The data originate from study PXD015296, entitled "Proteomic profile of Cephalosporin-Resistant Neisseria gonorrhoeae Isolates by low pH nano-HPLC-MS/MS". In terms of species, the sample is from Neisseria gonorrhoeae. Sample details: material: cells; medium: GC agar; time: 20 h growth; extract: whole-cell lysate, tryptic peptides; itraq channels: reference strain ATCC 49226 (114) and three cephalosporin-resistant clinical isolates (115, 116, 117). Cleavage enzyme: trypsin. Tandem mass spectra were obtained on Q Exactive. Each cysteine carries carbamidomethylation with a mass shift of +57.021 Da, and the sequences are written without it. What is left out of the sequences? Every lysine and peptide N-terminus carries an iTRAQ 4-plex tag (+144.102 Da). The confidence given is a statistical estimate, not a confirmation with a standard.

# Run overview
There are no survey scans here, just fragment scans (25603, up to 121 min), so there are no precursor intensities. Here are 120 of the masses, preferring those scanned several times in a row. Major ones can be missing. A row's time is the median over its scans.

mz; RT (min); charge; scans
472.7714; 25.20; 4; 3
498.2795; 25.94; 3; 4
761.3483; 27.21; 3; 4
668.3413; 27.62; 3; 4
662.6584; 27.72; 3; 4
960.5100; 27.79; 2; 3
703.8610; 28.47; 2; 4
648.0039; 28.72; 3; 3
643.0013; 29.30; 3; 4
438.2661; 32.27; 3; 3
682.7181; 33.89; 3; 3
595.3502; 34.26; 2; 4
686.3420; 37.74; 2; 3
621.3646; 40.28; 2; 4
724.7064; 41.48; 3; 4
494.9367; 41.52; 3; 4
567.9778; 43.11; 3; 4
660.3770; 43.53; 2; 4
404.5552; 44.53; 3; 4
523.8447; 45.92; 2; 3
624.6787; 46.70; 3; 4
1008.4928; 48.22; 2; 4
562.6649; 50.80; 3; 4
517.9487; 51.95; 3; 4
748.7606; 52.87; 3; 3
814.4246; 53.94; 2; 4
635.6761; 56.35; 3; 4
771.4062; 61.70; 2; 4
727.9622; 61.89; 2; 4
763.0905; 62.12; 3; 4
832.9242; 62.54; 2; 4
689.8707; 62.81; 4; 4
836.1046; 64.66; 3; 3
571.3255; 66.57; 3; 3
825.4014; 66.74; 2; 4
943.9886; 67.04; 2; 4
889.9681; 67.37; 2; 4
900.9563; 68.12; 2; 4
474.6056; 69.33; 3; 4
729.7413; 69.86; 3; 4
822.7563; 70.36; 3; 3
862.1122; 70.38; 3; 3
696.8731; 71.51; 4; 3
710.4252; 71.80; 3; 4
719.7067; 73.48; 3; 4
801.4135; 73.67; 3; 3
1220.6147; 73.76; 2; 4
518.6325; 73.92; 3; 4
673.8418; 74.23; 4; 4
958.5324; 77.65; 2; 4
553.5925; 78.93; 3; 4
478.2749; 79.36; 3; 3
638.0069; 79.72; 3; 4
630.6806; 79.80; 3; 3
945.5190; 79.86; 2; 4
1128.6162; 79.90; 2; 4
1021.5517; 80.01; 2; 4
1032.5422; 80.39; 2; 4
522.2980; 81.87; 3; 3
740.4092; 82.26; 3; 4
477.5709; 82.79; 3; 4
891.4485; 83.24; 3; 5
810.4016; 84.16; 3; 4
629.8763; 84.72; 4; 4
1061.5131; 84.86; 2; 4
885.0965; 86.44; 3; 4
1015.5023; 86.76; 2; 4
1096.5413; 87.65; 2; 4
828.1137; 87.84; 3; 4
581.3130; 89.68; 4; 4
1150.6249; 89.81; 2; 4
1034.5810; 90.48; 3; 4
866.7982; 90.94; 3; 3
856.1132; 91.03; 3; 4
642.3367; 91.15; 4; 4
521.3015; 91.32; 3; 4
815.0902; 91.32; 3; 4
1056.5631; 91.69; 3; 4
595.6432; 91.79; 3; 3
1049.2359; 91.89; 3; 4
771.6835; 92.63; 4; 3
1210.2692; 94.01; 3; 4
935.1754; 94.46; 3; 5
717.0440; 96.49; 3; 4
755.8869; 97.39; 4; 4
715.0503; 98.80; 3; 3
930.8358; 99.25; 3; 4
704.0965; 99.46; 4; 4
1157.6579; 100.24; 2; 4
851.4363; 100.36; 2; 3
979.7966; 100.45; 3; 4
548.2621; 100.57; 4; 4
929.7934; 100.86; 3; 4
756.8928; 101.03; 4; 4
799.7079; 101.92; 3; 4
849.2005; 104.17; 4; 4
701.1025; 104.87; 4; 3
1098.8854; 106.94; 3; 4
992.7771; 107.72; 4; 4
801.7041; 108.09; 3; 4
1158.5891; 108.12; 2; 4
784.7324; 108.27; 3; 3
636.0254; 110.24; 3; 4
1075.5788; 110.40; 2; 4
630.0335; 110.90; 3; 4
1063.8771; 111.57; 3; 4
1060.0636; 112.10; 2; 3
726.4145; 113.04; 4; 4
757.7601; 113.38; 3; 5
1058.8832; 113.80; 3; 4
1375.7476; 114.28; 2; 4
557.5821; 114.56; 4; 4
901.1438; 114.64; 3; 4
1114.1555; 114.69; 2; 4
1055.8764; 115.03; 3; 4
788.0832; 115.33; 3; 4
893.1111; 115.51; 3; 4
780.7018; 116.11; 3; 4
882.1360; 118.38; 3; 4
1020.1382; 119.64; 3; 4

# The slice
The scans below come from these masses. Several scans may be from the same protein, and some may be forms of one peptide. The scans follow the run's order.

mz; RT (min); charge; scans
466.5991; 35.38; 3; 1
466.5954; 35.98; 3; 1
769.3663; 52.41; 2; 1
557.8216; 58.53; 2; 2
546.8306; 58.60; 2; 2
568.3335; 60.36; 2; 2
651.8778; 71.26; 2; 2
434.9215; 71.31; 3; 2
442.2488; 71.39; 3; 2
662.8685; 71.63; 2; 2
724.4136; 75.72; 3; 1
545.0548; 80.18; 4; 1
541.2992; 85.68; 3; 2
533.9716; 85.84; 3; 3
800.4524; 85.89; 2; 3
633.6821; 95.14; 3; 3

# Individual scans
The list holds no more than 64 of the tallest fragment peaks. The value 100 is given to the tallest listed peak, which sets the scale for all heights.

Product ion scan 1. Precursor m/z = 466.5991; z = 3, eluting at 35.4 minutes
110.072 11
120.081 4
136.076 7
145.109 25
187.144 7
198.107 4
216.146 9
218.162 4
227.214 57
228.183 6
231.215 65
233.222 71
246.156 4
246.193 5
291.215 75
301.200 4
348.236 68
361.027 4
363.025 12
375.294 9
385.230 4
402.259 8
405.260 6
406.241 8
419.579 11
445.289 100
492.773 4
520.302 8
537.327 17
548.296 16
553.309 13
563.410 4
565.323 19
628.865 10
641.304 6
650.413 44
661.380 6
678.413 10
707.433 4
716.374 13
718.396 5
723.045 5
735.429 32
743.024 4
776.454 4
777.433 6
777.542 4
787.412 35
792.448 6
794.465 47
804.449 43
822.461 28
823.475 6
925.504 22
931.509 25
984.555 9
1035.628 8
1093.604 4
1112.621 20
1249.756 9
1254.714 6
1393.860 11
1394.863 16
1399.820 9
Proposed sequence: RTYIGSMPGK (confidence 98%)
Source protein: Lon protease (lon, A0A6G7API9)
Assigned peaks: imm Y 136.076, tag ion 145.109, y1 291.215, y2 348.236, b2-17 385.230, b2 402.259, y3 445.289, a3 537.327, b3-17 548.296, b3 565.323, a4 650.413, b4-17 661.380, b4 678.413, a5 707.433, b5-17 718.396, b5 735.429, a6 794.465, b6-18 804.449, b6 822.461

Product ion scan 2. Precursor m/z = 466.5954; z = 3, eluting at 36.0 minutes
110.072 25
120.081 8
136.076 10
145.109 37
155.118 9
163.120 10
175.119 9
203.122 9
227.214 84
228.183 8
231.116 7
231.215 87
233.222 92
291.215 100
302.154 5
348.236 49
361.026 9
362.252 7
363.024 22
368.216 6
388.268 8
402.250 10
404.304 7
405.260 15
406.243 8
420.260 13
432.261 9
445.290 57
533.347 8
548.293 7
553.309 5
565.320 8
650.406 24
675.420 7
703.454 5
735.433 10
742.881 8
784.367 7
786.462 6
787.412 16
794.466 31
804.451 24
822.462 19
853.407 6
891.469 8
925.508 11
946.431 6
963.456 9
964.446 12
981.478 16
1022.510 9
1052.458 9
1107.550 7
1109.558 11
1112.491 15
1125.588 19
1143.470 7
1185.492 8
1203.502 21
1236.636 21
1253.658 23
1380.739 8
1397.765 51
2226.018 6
The same precursor as scan 1. The peaks in common include scan 1's b2, b3, b5, b6, y1, y2 and y3.
Proposed sequence: RTYIGSMPGK (confidence 90%)
Source protein: Lon protease (lon, A0A6G7API9)
Assigned peaks: imm Y 136.076, tag ion 145.109, y1 291.215, y2 348.236, b5^2+ 368.216, b2 402.250, y3 445.290, b3-17 548.293, b3 565.320, b5 735.433, a6 794.466, b6-18 804.451, b6 822.462

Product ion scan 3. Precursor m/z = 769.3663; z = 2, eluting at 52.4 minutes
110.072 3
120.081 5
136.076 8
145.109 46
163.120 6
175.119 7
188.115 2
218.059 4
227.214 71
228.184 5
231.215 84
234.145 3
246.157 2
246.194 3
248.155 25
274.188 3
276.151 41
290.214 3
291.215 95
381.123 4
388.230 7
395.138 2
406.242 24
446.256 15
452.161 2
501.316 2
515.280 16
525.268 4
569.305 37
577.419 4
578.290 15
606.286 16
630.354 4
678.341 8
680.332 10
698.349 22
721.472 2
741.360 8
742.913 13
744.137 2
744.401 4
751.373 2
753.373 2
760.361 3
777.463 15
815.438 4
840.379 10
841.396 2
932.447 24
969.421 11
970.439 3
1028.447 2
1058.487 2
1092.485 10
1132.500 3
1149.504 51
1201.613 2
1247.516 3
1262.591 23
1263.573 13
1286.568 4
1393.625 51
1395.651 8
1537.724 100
Proposed sequence: MIGCYAEYDK (confidence 99%)
Source protein: DNA 3'-5' helicase (NGO_1757, Q5F609)
Assigned peaks: imm Y 136.076, tag ion 145.109, GC internal 218.059, a1 248.155, y1-17 274.188, b1 276.151, y1 291.215, GCY internal 381.123, y2-18 388.230, CYA internal 395.138, y2 406.242, b3 446.256, GCYA internal 452.161, y3 569.305, a4 578.290, b4 606.286, y4-18 680.332, y4 698.349, y5-18 751.373, p-18^2+ 760.361, b6 840.379, y6 932.447, b7 969.421, y7 1092.485, b8 1132.500, y8 1149.504, b9 1247.516, y9 1262.591, p 1537.724

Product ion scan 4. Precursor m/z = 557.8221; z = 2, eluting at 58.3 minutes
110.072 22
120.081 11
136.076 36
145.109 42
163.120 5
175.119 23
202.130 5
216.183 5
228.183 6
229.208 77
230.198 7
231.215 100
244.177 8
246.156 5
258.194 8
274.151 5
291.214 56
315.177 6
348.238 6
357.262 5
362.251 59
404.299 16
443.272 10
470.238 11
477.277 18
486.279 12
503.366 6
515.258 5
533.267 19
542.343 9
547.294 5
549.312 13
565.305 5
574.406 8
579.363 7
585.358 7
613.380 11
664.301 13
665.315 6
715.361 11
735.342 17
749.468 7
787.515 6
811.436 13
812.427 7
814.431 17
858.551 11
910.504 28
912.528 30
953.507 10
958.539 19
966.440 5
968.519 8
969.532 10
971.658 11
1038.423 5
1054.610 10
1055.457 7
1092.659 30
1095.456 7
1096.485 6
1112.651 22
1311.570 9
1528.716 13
Proposed sequence: unassigned

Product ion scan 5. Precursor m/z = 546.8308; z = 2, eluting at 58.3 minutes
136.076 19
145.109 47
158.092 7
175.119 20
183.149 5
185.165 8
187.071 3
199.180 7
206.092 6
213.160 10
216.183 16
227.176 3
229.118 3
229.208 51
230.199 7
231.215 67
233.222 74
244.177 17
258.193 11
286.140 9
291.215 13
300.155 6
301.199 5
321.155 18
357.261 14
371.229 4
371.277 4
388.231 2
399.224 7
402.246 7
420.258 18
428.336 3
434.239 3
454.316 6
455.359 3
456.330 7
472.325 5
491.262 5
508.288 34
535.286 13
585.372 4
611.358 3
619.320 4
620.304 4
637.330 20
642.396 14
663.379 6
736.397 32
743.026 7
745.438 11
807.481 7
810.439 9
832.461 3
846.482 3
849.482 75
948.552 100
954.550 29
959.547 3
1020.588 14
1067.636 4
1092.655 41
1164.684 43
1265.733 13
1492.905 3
Proposed sequence: VLVEGLYR (confidence 99%)
Source protein: Lon protease (lon, A0A6G7API9)
Assigned peaks: imm Y 136.076, tag ion 145.109, y1-17 158.092, y1 175.119, a1 216.183, b1 244.177, VEG internal 286.140, EGL internal 300.155, y2-17 321.155, b2 357.261, LVEG internal 399.224, a3 428.336, y3-17 434.239, b3 456.330, y4-17 491.262, y4 508.288, b4 585.372, y5-18 619.320, y5-17 620.304, y5 637.330, b5 642.396, y6 736.397, y7-17 832.461, y7 849.482, p 1092.655
Probable second peptide in the scan: LITPIFKDEK (3+, m/z 546.01): y1 291.215, b2 371.277, y2 420.258, b3 472.325, y3 535.286, y4 807.481, y5 954.550, y6 1067.636, y7 1164.684, y8 1265.733

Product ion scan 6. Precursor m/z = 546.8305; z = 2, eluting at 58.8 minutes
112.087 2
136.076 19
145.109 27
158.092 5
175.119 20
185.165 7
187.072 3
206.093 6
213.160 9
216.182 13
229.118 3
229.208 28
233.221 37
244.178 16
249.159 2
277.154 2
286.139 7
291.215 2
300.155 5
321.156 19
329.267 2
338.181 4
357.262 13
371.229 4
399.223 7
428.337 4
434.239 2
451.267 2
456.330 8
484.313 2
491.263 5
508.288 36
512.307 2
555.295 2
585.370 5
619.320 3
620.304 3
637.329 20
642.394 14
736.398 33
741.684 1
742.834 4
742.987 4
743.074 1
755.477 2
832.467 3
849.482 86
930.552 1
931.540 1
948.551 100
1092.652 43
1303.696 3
Same precursor as scan 5. Shared peaks include that scan's b3, b4, b5, y1, y4, y5, y6 and y7.
Proposed sequence: VLVEGLYR (confidence 99%)
Source protein: Lon protease (lon, A0A6G7API9)
Assigned peaks: imm R-17 112.087, imm Y 136.076, tag ion 145.109, y1-17 158.092, y1 175.119, LV-28 internal 185.165, EG internal 187.072, LV internal 213.160, a1 216.182, VE internal 229.118, b1 244.178, LY-28 internal 249.159, LY internal 277.154, VEG internal 286.139, EGL internal 300.155, y2-17 321.156, a2 329.267, y2 338.181, b2 357.262, LVEG internal 399.223, a3 428.337, y3-17 434.239, y3 451.267, b3 456.330, y4-17 491.263, y4 508.288, b4 585.370, y5-18 619.320, y5-17 620.304, y5 637.329, b5 642.394, y6 736.398, b6 755.477, y7 849.482, p 1092.652

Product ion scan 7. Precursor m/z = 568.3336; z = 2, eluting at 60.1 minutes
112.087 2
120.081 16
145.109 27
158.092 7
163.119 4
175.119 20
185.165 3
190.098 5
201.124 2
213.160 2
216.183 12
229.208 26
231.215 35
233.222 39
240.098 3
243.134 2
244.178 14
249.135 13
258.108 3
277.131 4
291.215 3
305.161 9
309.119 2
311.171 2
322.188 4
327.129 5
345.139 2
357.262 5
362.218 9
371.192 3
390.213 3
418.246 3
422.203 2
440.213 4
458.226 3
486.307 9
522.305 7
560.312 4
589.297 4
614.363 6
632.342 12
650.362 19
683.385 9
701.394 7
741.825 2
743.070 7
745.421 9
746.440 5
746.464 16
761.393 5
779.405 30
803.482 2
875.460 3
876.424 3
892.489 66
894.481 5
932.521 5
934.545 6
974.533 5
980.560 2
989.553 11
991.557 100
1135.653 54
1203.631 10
Proposed sequence: VIEQSLFR (confidence 99%)
Source protein: DNA 3'-5' helicase (NGO_1757, Q5F609)
Assigned peaks: imm R-17 112.087, imm F 120.081, tag ion 145.109, y1-17 158.092, y1 175.119, a1 216.183, b1 244.178, y2-17 305.161, y2 322.188, EQS-18 internal 327.129, EQS internal 345.139, b2 357.262, IEQ internal 371.192, y3-17 418.246, IEQS internal 458.226, b3 486.307, y4 522.305, b4 614.363, y5 650.362, b5-18 683.385, b5 701.394, y6-18 761.393, y6 779.405, y7-17 875.460, y7 892.489, p 1135.653

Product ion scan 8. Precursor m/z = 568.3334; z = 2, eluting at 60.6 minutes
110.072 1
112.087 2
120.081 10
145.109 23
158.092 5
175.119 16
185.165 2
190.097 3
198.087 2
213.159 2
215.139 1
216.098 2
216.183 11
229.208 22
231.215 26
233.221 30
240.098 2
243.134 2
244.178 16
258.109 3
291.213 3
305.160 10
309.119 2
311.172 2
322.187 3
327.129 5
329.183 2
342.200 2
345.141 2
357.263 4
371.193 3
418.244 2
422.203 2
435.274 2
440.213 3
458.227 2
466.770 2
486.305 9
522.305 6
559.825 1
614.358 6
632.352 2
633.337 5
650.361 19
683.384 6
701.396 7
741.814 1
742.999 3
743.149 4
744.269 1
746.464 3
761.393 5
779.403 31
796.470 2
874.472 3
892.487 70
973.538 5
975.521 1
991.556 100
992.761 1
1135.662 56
The same precursor as scan 7. Shared peaks include that scan's b4, b5, y1, y2, y4, y5, y6 and y7.
Proposed sequence: VIEQSLFR (confidence 99%)
Source protein: DNA 3'-5' helicase (NGO_1757, Q5F609)
Assigned peaks: imm R-17 112.087, imm F 120.081, tag ion 145.109, y1-17 158.092, y1 175.119, QS-18 internal 198.087, IE-28 internal 215.139, QS internal 216.098, a1 216.183, EQ-18 internal 240.098, IE internal 243.134, b1 244.178, EQ internal 258.109, y2-17 305.160, QSL-18 internal 311.172, y2 322.187, EQS-18 internal 327.129, QSL internal 329.183, EQS internal 345.141, b2 357.263, IEQ internal 371.193, y3-17 418.244, y3 435.274, IEQS internal 458.227, b3 486.305, y4 522.305, p-17^2+ 559.825, b4 614.358, y5-18 632.352, y5-17 633.337, y5 650.361, b5-18 683.384, b5 701.396, y6-18 761.393, y6 779.403, b6-18 796.470, y7-18 874.472, y7 892.487, p 1135.662

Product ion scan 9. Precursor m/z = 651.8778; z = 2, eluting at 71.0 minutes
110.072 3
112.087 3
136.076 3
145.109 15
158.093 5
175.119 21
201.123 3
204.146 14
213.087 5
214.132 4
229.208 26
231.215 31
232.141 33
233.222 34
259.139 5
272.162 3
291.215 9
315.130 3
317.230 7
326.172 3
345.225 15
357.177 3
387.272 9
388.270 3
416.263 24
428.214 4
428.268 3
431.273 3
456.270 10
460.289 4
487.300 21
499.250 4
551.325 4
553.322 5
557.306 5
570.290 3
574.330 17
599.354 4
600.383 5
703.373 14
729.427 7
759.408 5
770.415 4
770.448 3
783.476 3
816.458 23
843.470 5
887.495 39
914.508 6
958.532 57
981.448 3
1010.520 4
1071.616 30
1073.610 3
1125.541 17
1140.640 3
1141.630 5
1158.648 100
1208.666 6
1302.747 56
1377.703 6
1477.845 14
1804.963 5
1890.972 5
Proposed sequence: SIAALENAITR (confidence 99%)
Source protein: Lon protease (lon, A0A6G7API9)
Assigned peaks: imm R-17 112.087, tag ion 145.109, y1-17 158.093, y1 175.119, a1 204.146, b1 232.141, y2-17 259.139, ENA internal 315.130, a2 317.230, b2 345.225, LEN internal 357.177, a3 388.270, b3 416.263, ALEN internal 428.214, y4 460.289, b4 487.300, y5-17 557.306, y5 574.330, b5 600.383, y6 703.373, b6 729.427, y7 816.458, b7 843.470, y8 887.495, b8 914.508, y9 958.532, y10 1071.616, p 1302.747
Probable second peptide in the scan: ATRPPMPDDLRPQAEALPDLVR (4+, m/z 651.35): y3 387.272, y5 599.354, y7 783.476, b8 1010.520, b9 1125.541, y11 1208.666, y13 1477.845, y16 1804.963, b16 1890.972

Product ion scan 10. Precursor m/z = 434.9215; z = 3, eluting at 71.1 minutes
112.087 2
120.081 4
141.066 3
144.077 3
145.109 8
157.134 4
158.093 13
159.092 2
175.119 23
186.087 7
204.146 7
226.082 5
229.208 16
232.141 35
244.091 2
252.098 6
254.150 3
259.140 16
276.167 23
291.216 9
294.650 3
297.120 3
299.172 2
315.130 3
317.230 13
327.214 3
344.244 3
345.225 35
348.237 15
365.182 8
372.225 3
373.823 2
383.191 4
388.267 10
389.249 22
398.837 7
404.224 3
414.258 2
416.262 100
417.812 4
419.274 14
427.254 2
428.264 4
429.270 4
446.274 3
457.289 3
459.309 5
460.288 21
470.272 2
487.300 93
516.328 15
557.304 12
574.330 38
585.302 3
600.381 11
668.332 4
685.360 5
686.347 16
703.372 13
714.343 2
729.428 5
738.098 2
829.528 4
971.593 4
Same neutral mass as scan 9, in a different charge state and at about the same time. Shared peaks include that scan's b3, b4, b5, b6, y1, y4, y5 and y6.
Proposed sequence: SIAALENAITR (confidence 99%)
Source protein: Lon protease (lon, A0A6G7API9)
Assigned peaks: imm R-17 112.087, tag ion 145.109, y1-17 158.093, y1 175.119, NA internal 186.087, a1 204.146, EN-18 internal 226.082, b1 232.141, EN internal 244.091, y2-17 259.140, y2 276.167, ENA-18 internal 297.120, NAI internal 299.172, ENA internal 315.130, a2 317.230, b2-18 327.214, b2 345.225, y3-17 372.225, a3 388.267, y3 389.249, b3 416.262, y4 460.288, b4 487.300, y5-17 557.304, y5 574.330, b5 600.381, y6-18 685.360, y6-17 686.347, y6 703.372, b6 729.428

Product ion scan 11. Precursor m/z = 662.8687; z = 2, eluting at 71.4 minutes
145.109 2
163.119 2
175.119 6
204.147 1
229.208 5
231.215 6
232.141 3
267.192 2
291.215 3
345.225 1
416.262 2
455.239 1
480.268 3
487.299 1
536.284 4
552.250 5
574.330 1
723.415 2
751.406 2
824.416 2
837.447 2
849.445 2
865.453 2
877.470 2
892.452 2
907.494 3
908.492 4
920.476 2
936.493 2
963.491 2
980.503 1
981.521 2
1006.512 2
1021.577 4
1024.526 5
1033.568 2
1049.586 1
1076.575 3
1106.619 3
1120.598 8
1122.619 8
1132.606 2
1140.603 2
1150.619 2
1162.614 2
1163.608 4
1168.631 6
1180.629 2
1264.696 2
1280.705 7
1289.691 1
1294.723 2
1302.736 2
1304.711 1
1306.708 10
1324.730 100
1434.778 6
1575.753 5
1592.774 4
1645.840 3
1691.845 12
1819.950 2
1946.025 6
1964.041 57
Proposed sequence: SIAALENAITR plus a sodium ion in place of a proton (+21.982 Da), site not determined (confidence 40%)
Source protein: Lon protease (lon, A0A6G7API9), if the peptide is right
Assigned peaks: tag ion 145.109, y1 175.119, a1 204.147, b1 232.141, b2 345.225, b3 416.262, y8^2+ 455.239, b4 487.299, y5 574.330, a6 723.415, b6 751.406, b7 865.453, y8-17 892.452, a8 908.492, b8 936.493, y9-17 963.491, y10-17 1076.575, a10 1122.619, b10-18 1132.606, b10 1150.619, p 1324.730

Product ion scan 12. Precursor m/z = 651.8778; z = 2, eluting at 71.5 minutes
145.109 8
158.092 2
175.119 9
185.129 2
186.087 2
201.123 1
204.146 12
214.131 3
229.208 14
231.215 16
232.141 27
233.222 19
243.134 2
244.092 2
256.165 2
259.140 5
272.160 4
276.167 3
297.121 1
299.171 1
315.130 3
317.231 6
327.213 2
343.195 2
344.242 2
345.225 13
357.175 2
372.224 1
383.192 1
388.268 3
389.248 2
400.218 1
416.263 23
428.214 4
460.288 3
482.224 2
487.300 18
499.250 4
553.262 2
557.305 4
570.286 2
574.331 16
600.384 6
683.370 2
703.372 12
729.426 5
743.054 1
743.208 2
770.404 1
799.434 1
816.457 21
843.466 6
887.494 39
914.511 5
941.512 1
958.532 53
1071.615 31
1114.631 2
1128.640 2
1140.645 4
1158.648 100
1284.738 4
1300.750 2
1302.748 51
The same precursor as scan 9. Shared peaks include that scan's y1, y4, y5, y6, y7, y8, y9 and y10.
Proposed sequence: SIAALENAITR (confidence 99%)
Source protein: Lon protease (lon, A0A6G7API9)
Assigned peaks: tag ion 145.109, y1-17 158.092, y1 175.119, IA internal 185.129, NA internal 186.087, a1 204.146, b1 232.141, LE internal 243.134, EN internal 244.092, IAA internal 256.165, y2-17 259.140, y2 276.167, ENA-18 internal 297.121, NAI internal 299.171, ENA internal 315.130, a2 317.231, b2-18 327.213, b2 345.225, LEN internal 357.175, y3-17 372.224, a3 388.268, y3 389.248, y7-17^2+ 400.218, b3 416.263, ALEN internal 428.214, y4 460.288, b4 487.300, y5-17 557.305, y5 574.331, b5 600.384, y6 703.372, b6 729.426, y7-17 799.434, y7 816.457, b7 843.466, y8 887.494, b8 914.511, y9-17 941.512, y9 958.532, y10 1071.615, b10 1128.640, p 1302.748

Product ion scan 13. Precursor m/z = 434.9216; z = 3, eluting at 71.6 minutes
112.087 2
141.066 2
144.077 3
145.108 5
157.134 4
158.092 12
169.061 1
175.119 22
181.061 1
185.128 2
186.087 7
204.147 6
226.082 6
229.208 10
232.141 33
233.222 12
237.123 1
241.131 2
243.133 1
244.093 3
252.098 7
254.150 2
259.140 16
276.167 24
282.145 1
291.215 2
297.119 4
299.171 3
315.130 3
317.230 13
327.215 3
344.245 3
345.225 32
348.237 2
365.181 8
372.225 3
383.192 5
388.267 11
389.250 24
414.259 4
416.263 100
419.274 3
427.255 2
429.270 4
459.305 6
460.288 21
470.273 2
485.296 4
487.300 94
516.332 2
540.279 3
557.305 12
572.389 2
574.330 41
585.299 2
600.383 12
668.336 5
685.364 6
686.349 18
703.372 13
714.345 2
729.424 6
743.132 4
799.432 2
Same precursor as scan 10. The peaks in common include that scan's b5, b6, y1, y2, y3, y4, y5 and y6.
Proposed sequence: SIAALENAITR (confidence 99%)
Source protein: Lon protease (lon, A0A6G7API9)
Assigned peaks: imm R-17 112.087, tag ion 145.108, IA-28 internal 157.134, y1-17 158.092, y1 175.119, IA internal 185.128, NA internal 186.087, a1 204.147, EN-18 internal 226.082, b1 232.141, LE internal 243.133, EN internal 244.093, y2-17 259.140, y2 276.167, ENA-18 internal 297.119, NAI internal 299.171, ENA internal 315.130, a2 317.230, b2-18 327.215, b2 345.225, y3-17 372.225, a3 388.267, y3 389.250, b3 416.263, a4 459.305, y4 460.288, b4 487.300, y5-17 557.305, a5 572.389, y5 574.330, b5 600.383, y6-18 685.364, y6-17 686.349, y6 703.372, b6 729.424, y7-17 799.432

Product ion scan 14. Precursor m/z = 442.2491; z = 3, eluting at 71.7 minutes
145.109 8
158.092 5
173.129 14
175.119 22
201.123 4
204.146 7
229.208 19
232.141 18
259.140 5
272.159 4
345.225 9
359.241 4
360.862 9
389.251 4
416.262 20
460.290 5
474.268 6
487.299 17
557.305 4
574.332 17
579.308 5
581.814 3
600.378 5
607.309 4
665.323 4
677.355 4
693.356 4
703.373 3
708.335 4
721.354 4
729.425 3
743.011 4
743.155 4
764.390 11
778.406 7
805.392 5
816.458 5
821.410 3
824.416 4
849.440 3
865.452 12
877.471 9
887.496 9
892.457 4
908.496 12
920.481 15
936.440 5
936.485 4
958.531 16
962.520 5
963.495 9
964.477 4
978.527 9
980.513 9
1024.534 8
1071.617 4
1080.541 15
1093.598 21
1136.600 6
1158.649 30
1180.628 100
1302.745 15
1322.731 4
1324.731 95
Compared with scan 13, this peptide measures about 21.98 Da heavier. Shared peaks include that scan's b2, b3, b4, b5, y1, y3, y4 and y5.
Proposed sequence: SIAALENAITR and a sodium ion in place of a proton (+21.982 Da), position not fixed by the fragments (confidence 90%)
Source protein: Lon protease (lon, A0A6G7API9)
Assigned peaks: tag ion 145.109, y1-17 158.092, y1 175.119, a1 204.146, b1 232.141, y2-17 259.140, b2 345.225, y3 389.251, b3 416.262, y4 460.290, b4 487.299, y5-17 557.305, y5 574.332, b5 600.378, y6-17 708.335, y7-17 821.410, b7 865.452, y8-17 892.457, a8 908.496, b8 936.485, y9-17 963.495, y9 980.513, y10 1093.598, p 1324.731

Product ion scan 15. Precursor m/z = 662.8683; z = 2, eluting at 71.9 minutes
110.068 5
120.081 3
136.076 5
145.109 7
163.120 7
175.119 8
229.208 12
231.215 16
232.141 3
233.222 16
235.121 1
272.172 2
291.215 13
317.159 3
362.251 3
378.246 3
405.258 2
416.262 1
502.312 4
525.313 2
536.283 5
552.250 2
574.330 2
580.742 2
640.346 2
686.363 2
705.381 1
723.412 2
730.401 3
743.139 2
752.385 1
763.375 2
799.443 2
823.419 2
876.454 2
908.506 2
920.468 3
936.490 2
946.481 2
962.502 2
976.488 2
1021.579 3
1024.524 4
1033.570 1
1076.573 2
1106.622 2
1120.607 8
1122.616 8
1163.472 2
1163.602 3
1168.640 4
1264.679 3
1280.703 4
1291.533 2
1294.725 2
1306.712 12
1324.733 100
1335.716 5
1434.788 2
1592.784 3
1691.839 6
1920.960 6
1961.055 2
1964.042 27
Proposed sequence: SIAALENAITR with a sodium ion in place of a proton (+21.982 Da) (unlocalised) (confidence 40%)
Source protein: Lon protease (lon, A0A6G7API9), if the peptide is right
Assigned peaks: tag ion 145.109, y1 175.119, b1 232.141, b3 416.262, y5 574.330, b8 936.490, y9-18 962.502, y10-17 1076.573, p 1324.733

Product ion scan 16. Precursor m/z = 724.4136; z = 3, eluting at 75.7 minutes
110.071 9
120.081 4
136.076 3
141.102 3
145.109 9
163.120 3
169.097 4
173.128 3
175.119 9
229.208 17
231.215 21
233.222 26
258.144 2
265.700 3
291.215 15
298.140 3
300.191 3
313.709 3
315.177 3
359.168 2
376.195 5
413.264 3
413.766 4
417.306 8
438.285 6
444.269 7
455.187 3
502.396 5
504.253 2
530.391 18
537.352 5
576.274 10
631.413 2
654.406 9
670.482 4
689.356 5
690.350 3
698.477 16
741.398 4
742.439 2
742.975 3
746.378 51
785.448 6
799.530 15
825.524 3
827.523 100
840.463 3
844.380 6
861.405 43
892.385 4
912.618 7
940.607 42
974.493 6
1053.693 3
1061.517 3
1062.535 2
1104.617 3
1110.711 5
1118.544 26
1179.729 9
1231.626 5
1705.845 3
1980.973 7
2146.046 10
Proposed sequence: KIPAEIIGSIN[Deamidated]GIAENSR (confidence 99%)
Source protein: Lon protease (lon, A0A6G7API9)
Assigned peaks: PA-28 internal 141.102, tag ion 145.109, PA internal 169.097, y1 175.119, IGS internal 258.144, b2^2+ 265.700, PAE internal 298.140, y3-17 359.168, y3 376.195, b1 417.306, a2 502.396, b2 530.391, y5 576.274, a4 670.482, y6 689.356, b4 698.477, y7 746.378, a5 799.530, b5 827.523, y8-17 844.380, y8 861.405, a6 912.618, b6 940.607, y9 974.493, b7 1053.693, y10 1061.517, b8 1110.711, y11 1118.544, b9-18 1179.729, y12 1231.626

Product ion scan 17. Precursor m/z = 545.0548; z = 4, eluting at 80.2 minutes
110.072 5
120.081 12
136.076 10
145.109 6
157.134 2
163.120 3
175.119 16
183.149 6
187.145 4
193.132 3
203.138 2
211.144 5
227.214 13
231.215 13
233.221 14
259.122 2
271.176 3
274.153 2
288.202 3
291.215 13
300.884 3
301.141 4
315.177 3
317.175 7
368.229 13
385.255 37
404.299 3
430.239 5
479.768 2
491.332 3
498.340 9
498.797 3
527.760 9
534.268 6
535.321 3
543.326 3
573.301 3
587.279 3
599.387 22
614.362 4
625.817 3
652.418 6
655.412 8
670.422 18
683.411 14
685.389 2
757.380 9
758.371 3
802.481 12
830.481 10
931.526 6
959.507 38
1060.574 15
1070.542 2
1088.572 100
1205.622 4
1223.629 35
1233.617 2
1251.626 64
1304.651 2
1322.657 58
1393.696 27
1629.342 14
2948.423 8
Proposed sequence: EKHFEEYAALATLPLR picked at isotope +1 (confidence 99%)
Source protein: Lon protease (lon, A0A6G7API9)
Assigned peaks: imm H 110.072, imm F 120.081, imm Y 136.076, tag ion 145.109, y1 175.119, LP-28 internal 183.149, y3^2+ 193.132, LP internal 211.144, y2-17 271.176, b1 274.153, y2 288.202, y3-17 368.229, y3 385.255, y4 498.340, y5 599.387, y6-18 652.418, a3 655.412, y6 670.422, b3 683.411, a4 802.481, b4 830.481, a5 931.526, b5 959.507, b6-18 1070.542, b6 1088.572, a7 1223.629, b7-18 1233.617, b7 1251.626, b8-18 1304.651, b8 1322.657, b9 1393.696

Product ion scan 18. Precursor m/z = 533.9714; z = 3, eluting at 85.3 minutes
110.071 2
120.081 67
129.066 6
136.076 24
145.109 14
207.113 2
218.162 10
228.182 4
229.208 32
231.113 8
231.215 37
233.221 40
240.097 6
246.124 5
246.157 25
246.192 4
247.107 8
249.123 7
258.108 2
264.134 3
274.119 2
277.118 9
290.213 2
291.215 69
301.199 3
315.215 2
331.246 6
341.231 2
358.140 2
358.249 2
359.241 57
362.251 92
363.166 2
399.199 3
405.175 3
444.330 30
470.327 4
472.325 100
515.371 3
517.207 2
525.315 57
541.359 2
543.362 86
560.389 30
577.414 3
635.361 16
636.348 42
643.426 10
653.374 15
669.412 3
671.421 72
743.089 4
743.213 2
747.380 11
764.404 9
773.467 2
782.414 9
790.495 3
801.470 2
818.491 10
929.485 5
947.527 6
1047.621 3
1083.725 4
Proposed sequence: TLLAQFEQYAK (confidence 99%)
Source protein: Lon protease (lon, A0A6G7API9)
Assigned peaks: imm F 120.081, imm Y 136.076, tag ion 145.109, a1 218.162, EQ-18 internal 240.097, b1 246.157, FE-28 internal 249.123, EQ internal 258.108, FE internal 277.118, y1 291.215, a2 331.246, b2-18 341.231, b2 359.241, y2 362.251, QYA internal 363.166, QFE internal 405.175, a3 444.330, b3 472.325, a4 515.371, y3 525.315, b4 543.362, y4-18 635.361, y4-17 636.348, a5 643.426, y4 653.374, b5 671.421, y5-18 764.404, y5 782.414, a6 790.495, b6-17 801.470, b6 818.491, y6 929.485, b7 947.527

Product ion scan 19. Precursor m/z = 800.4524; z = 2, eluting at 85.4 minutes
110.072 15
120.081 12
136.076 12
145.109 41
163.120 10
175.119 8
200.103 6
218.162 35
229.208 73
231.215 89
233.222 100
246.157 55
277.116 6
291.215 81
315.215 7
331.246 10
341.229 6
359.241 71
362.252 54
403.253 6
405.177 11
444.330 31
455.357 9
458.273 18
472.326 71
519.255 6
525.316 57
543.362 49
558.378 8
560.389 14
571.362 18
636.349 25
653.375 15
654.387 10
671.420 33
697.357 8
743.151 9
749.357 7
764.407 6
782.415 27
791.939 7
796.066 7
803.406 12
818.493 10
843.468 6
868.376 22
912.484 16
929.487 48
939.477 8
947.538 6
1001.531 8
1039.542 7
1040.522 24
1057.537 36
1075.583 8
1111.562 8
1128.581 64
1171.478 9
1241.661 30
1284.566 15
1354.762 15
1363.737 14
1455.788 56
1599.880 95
The same neutral mass as scan 18, in a different charge state and at about the same time. Shared peaks include scan 18's b6, b7, y1, y2, y3, y4, y5 and y6.
Proposed sequence: TLLAQFEQYAK (confidence 99%)
Source protein: Lon protease (lon, A0A6G7API9)
Assigned peaks: imm F 120.081, imm Y 136.076, tag ion 145.109, AQ internal 200.103, a1 218.162, b1 246.157, FE internal 277.116, y1 291.215, a2 331.246, b2-18 341.229, b2 359.241, y2 362.252, QFE internal 405.177, a3 444.330, b3 472.326, y3 525.316, b4 543.362, y4-17 636.349, y4 653.375, b5 671.420, y5-18 764.407, y5 782.415, p-17^2+ 791.939, b6 818.493, y6 929.487, b7 947.538, y7-18 1039.542, y7-17 1040.522, y7 1057.537, b8 1075.583, y8-17 1111.562, y8 1128.581, y9 1241.661

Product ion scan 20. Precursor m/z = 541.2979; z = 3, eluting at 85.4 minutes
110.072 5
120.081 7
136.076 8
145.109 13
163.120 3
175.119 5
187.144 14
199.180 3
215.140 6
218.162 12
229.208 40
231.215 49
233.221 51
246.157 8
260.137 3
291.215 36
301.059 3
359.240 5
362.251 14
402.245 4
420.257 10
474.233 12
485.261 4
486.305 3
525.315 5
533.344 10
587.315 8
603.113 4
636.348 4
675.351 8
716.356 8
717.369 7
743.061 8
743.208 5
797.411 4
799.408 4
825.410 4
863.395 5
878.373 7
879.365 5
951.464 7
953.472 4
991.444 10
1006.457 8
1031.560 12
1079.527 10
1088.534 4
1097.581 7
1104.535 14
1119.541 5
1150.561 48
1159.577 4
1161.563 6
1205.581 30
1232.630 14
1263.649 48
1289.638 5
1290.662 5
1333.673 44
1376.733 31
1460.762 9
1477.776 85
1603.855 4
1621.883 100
Against scan 18, this peptide measures about 21.98 Da heavier. Recurring here: that scan's b1, b2, y1, y2 and y3. Moved by the same mass: scan 18's y6 to 951.464.
Proposed sequence: TLLAQFEQYAK with a sodium ion in place of a proton (+21.982 Da) (unlocalised) (confidence 90%)
Source protein: Lon protease (lon, A0A6G7API9)
Assigned peaks: imm F 120.081, imm Y 136.076, tag ion 145.109, a1 218.162, b1 246.157, y1 291.215, b2 359.240, y2 362.251, y3 525.315, y4-17 636.348, y6 951.464, y7 1079.527, b8 1097.581, y8 1150.561, y9 1263.649, y10 1376.733, p 1621.883

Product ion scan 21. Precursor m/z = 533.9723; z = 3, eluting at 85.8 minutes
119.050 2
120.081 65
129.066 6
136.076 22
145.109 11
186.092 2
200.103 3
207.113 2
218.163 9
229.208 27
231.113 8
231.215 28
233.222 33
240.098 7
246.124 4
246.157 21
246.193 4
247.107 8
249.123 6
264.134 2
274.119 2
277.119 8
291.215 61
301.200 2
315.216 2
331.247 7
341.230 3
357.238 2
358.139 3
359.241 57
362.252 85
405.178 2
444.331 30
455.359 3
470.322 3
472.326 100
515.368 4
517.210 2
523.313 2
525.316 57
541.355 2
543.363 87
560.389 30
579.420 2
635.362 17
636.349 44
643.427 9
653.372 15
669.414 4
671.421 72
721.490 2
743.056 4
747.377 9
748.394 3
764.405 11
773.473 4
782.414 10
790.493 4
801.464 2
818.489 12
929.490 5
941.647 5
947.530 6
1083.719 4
Same precursor as scan 18. Shared peaks include that scan's b6, b7, y1, y2, y3, y4, y5 and y6.
Proposed sequence: TLLAQFEQYAK (confidence 99%)
Source protein: Lon protease (lon, A0A6G7API9)
Assigned peaks: imm F 120.081, imm Y 136.076, tag ion 145.109, AQ internal 200.103, a1 218.163, b1 246.157, FE-28 internal 249.123, FE internal 277.119, y1 291.215, a2 331.247, b2-18 341.230, b2 359.241, y2 362.252, QFE internal 405.178, a3 444.331, b3 472.326, a4 515.368, y3 525.316, b4 543.363, y4-18 635.362, y4-17 636.349, a5 643.427, y4 653.372, b5 671.421, y5-18 764.405, y5 782.414, a6 790.493, b6-17 801.464, b6 818.489, y6 929.490, b7 947.530

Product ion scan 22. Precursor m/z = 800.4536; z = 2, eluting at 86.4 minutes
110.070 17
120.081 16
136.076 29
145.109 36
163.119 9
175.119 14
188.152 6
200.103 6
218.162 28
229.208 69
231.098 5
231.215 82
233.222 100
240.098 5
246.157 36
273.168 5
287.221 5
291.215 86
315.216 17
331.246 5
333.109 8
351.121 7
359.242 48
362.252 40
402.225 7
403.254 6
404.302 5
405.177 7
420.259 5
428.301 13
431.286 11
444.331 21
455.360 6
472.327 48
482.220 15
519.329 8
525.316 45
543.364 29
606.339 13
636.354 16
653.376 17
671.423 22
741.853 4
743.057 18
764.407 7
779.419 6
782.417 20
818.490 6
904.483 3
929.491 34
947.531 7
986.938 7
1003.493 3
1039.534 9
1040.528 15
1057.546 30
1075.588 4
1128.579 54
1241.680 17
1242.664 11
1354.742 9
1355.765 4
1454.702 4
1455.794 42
The same neutral mass as scan 18, at another charge. Shared peaks include that scan's b6, b7, y1, y2, y3, y4, y5 and y6.
Proposed sequence: TLLAQFEQYAK (confidence 99%)
Source protein: Lon protease (lon, A0A6G7API9)
Assigned peaks: imm F 120.081, imm Y 136.076, tag ion 145.109, AQ internal 200.103, a1 218.162, b1 246.157, y1 291.215, a2 331.246, b2 359.242, y2 362.252, QFE internal 405.177, a3 444.331, b3 472.327, y3 525.316, b4 543.364, y4-17 636.354, y4 653.376, b5 671.423, y5-18 764.407, y5 782.417, b6 818.490, y6 929.491, b7 947.531, y7-18 1039.534, y7-17 1040.528, y7 1057.546, b8 1075.588, y8 1128.579, y9 1241.680, y10 1354.742

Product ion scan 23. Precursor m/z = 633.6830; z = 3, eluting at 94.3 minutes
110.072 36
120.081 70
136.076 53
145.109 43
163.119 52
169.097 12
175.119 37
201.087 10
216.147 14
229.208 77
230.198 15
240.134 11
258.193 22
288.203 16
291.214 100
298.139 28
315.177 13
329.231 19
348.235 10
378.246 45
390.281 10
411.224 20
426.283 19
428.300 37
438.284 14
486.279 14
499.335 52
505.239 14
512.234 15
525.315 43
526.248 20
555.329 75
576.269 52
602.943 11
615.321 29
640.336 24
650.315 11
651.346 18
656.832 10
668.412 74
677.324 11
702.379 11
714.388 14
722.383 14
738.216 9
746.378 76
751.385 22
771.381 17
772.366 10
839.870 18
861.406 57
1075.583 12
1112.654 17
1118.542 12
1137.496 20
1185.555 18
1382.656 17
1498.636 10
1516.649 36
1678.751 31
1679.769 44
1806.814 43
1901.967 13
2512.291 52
Relative to scan 16, this peptide measures about 272.19 Da lighter. Shared peaks include scan 16's y1, y5, y7, y8 and y11. Shifted by that mass: that scan's b2 to 258.193 (b1 here), b4 to 426.283 (b3 here), b5 to 555.329 (b4 here), b6 to 668.412 (b5 here).
Proposed sequence: IPAEIIGSIN[Deamidated]GIAENSR (confidence 99%)
Source protein: Lon protease (lon, A0A6G7API9)
Assigned peaks: tag ion 145.109, y1 175.119, a1 230.198, b1 258.193, PAE internal 298.139, PAEI internal 411.224, b3 426.283, y4 505.239, b4 555.329, y5 576.269, b5 668.412, y7 746.378, y8 861.406, y11 1118.542

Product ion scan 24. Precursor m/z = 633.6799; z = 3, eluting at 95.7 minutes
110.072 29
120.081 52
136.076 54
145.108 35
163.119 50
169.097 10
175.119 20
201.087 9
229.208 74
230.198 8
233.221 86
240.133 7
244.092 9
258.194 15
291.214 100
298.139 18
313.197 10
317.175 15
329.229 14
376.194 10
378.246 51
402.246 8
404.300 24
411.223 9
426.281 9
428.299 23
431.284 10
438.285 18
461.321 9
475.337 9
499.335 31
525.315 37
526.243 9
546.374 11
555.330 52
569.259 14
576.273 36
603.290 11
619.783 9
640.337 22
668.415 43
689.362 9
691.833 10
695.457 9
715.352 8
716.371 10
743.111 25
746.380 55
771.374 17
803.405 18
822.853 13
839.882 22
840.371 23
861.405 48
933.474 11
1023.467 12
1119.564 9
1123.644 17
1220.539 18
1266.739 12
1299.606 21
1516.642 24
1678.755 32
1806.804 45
Same precursor as scan 23. The peaks in common include scan 23's b1, b3, b4, b5, y1, y5, y7 and y8.
Proposed sequence: IPAEIIGSIN[Deamidated]GIAENSR (confidence 99%)
Source protein: Lon protease (lon, A0A6G7API9)
Assigned peaks: tag ion 145.108, y1 175.119, a1 230.198, b1 258.194, y3 376.194, b3 426.281, b4 555.330, y5 576.273, b5 668.415, y6 689.362, y7 746.380, y8 861.405

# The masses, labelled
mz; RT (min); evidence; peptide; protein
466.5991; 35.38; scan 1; RTYIGSMPGK; lon
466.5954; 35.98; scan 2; RTYIGSMPGK; lon
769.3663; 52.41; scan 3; MIGCYAEYDK; DNA 3'-5' helicase (Q5F609)
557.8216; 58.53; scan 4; unlabelled; -
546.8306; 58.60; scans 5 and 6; VLVEGLYR; lon
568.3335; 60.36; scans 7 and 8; VIEQSLFR; DNA 3'-5' helicase (Q5F609)
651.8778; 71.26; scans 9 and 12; SIAALENAITR; lon
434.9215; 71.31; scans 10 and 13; SIAALENAITR; lon
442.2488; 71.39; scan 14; SIAALENAITR, carrying a sodium ion in place of a proton (+21.982 Da) at an undetermined site; lon
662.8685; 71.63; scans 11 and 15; SIAALENAITR plus a sodium ion in place of a proton (+21.982 Da), site not determined (only a guess); lon, if the peptide is right
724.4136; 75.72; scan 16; KIPAEIIGSIN[Deamidated]GIAENSR; lon
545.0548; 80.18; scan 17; EKHFEEYAALATLPLR picked at isotope +1; lon
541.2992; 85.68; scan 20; TLLAQFEQYAK with a sodium ion in place of a proton (+21.982 Da) (unlocalised); lon
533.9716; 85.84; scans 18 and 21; TLLAQFEQYAK; lon
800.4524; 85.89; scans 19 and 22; TLLAQFEQYAK; lon
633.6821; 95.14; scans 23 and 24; IPAEIIGSIN[Deamidated]GIAENSR; lon

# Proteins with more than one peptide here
- Scans 1, 2, 5, 6, 9, 10, 12, 13, 14, 16, 17, 18, 19, 20, 21, 22, 23 and 24: 7 peptides of Lon protease (lon, A0A6G7API9). These scans cover residues 5-20, 39-49, 93-100, 137-147, 151-168 and 399-408 of its 820 residues. Scans 11 and 15 may belong here too.
- Scans 3, 7 and 8: 2 peptides of DNA 3'-5' helicase (NGO_1757, Q5F609). These scans cover residues 173-182 and 365-372 of its 735 residues.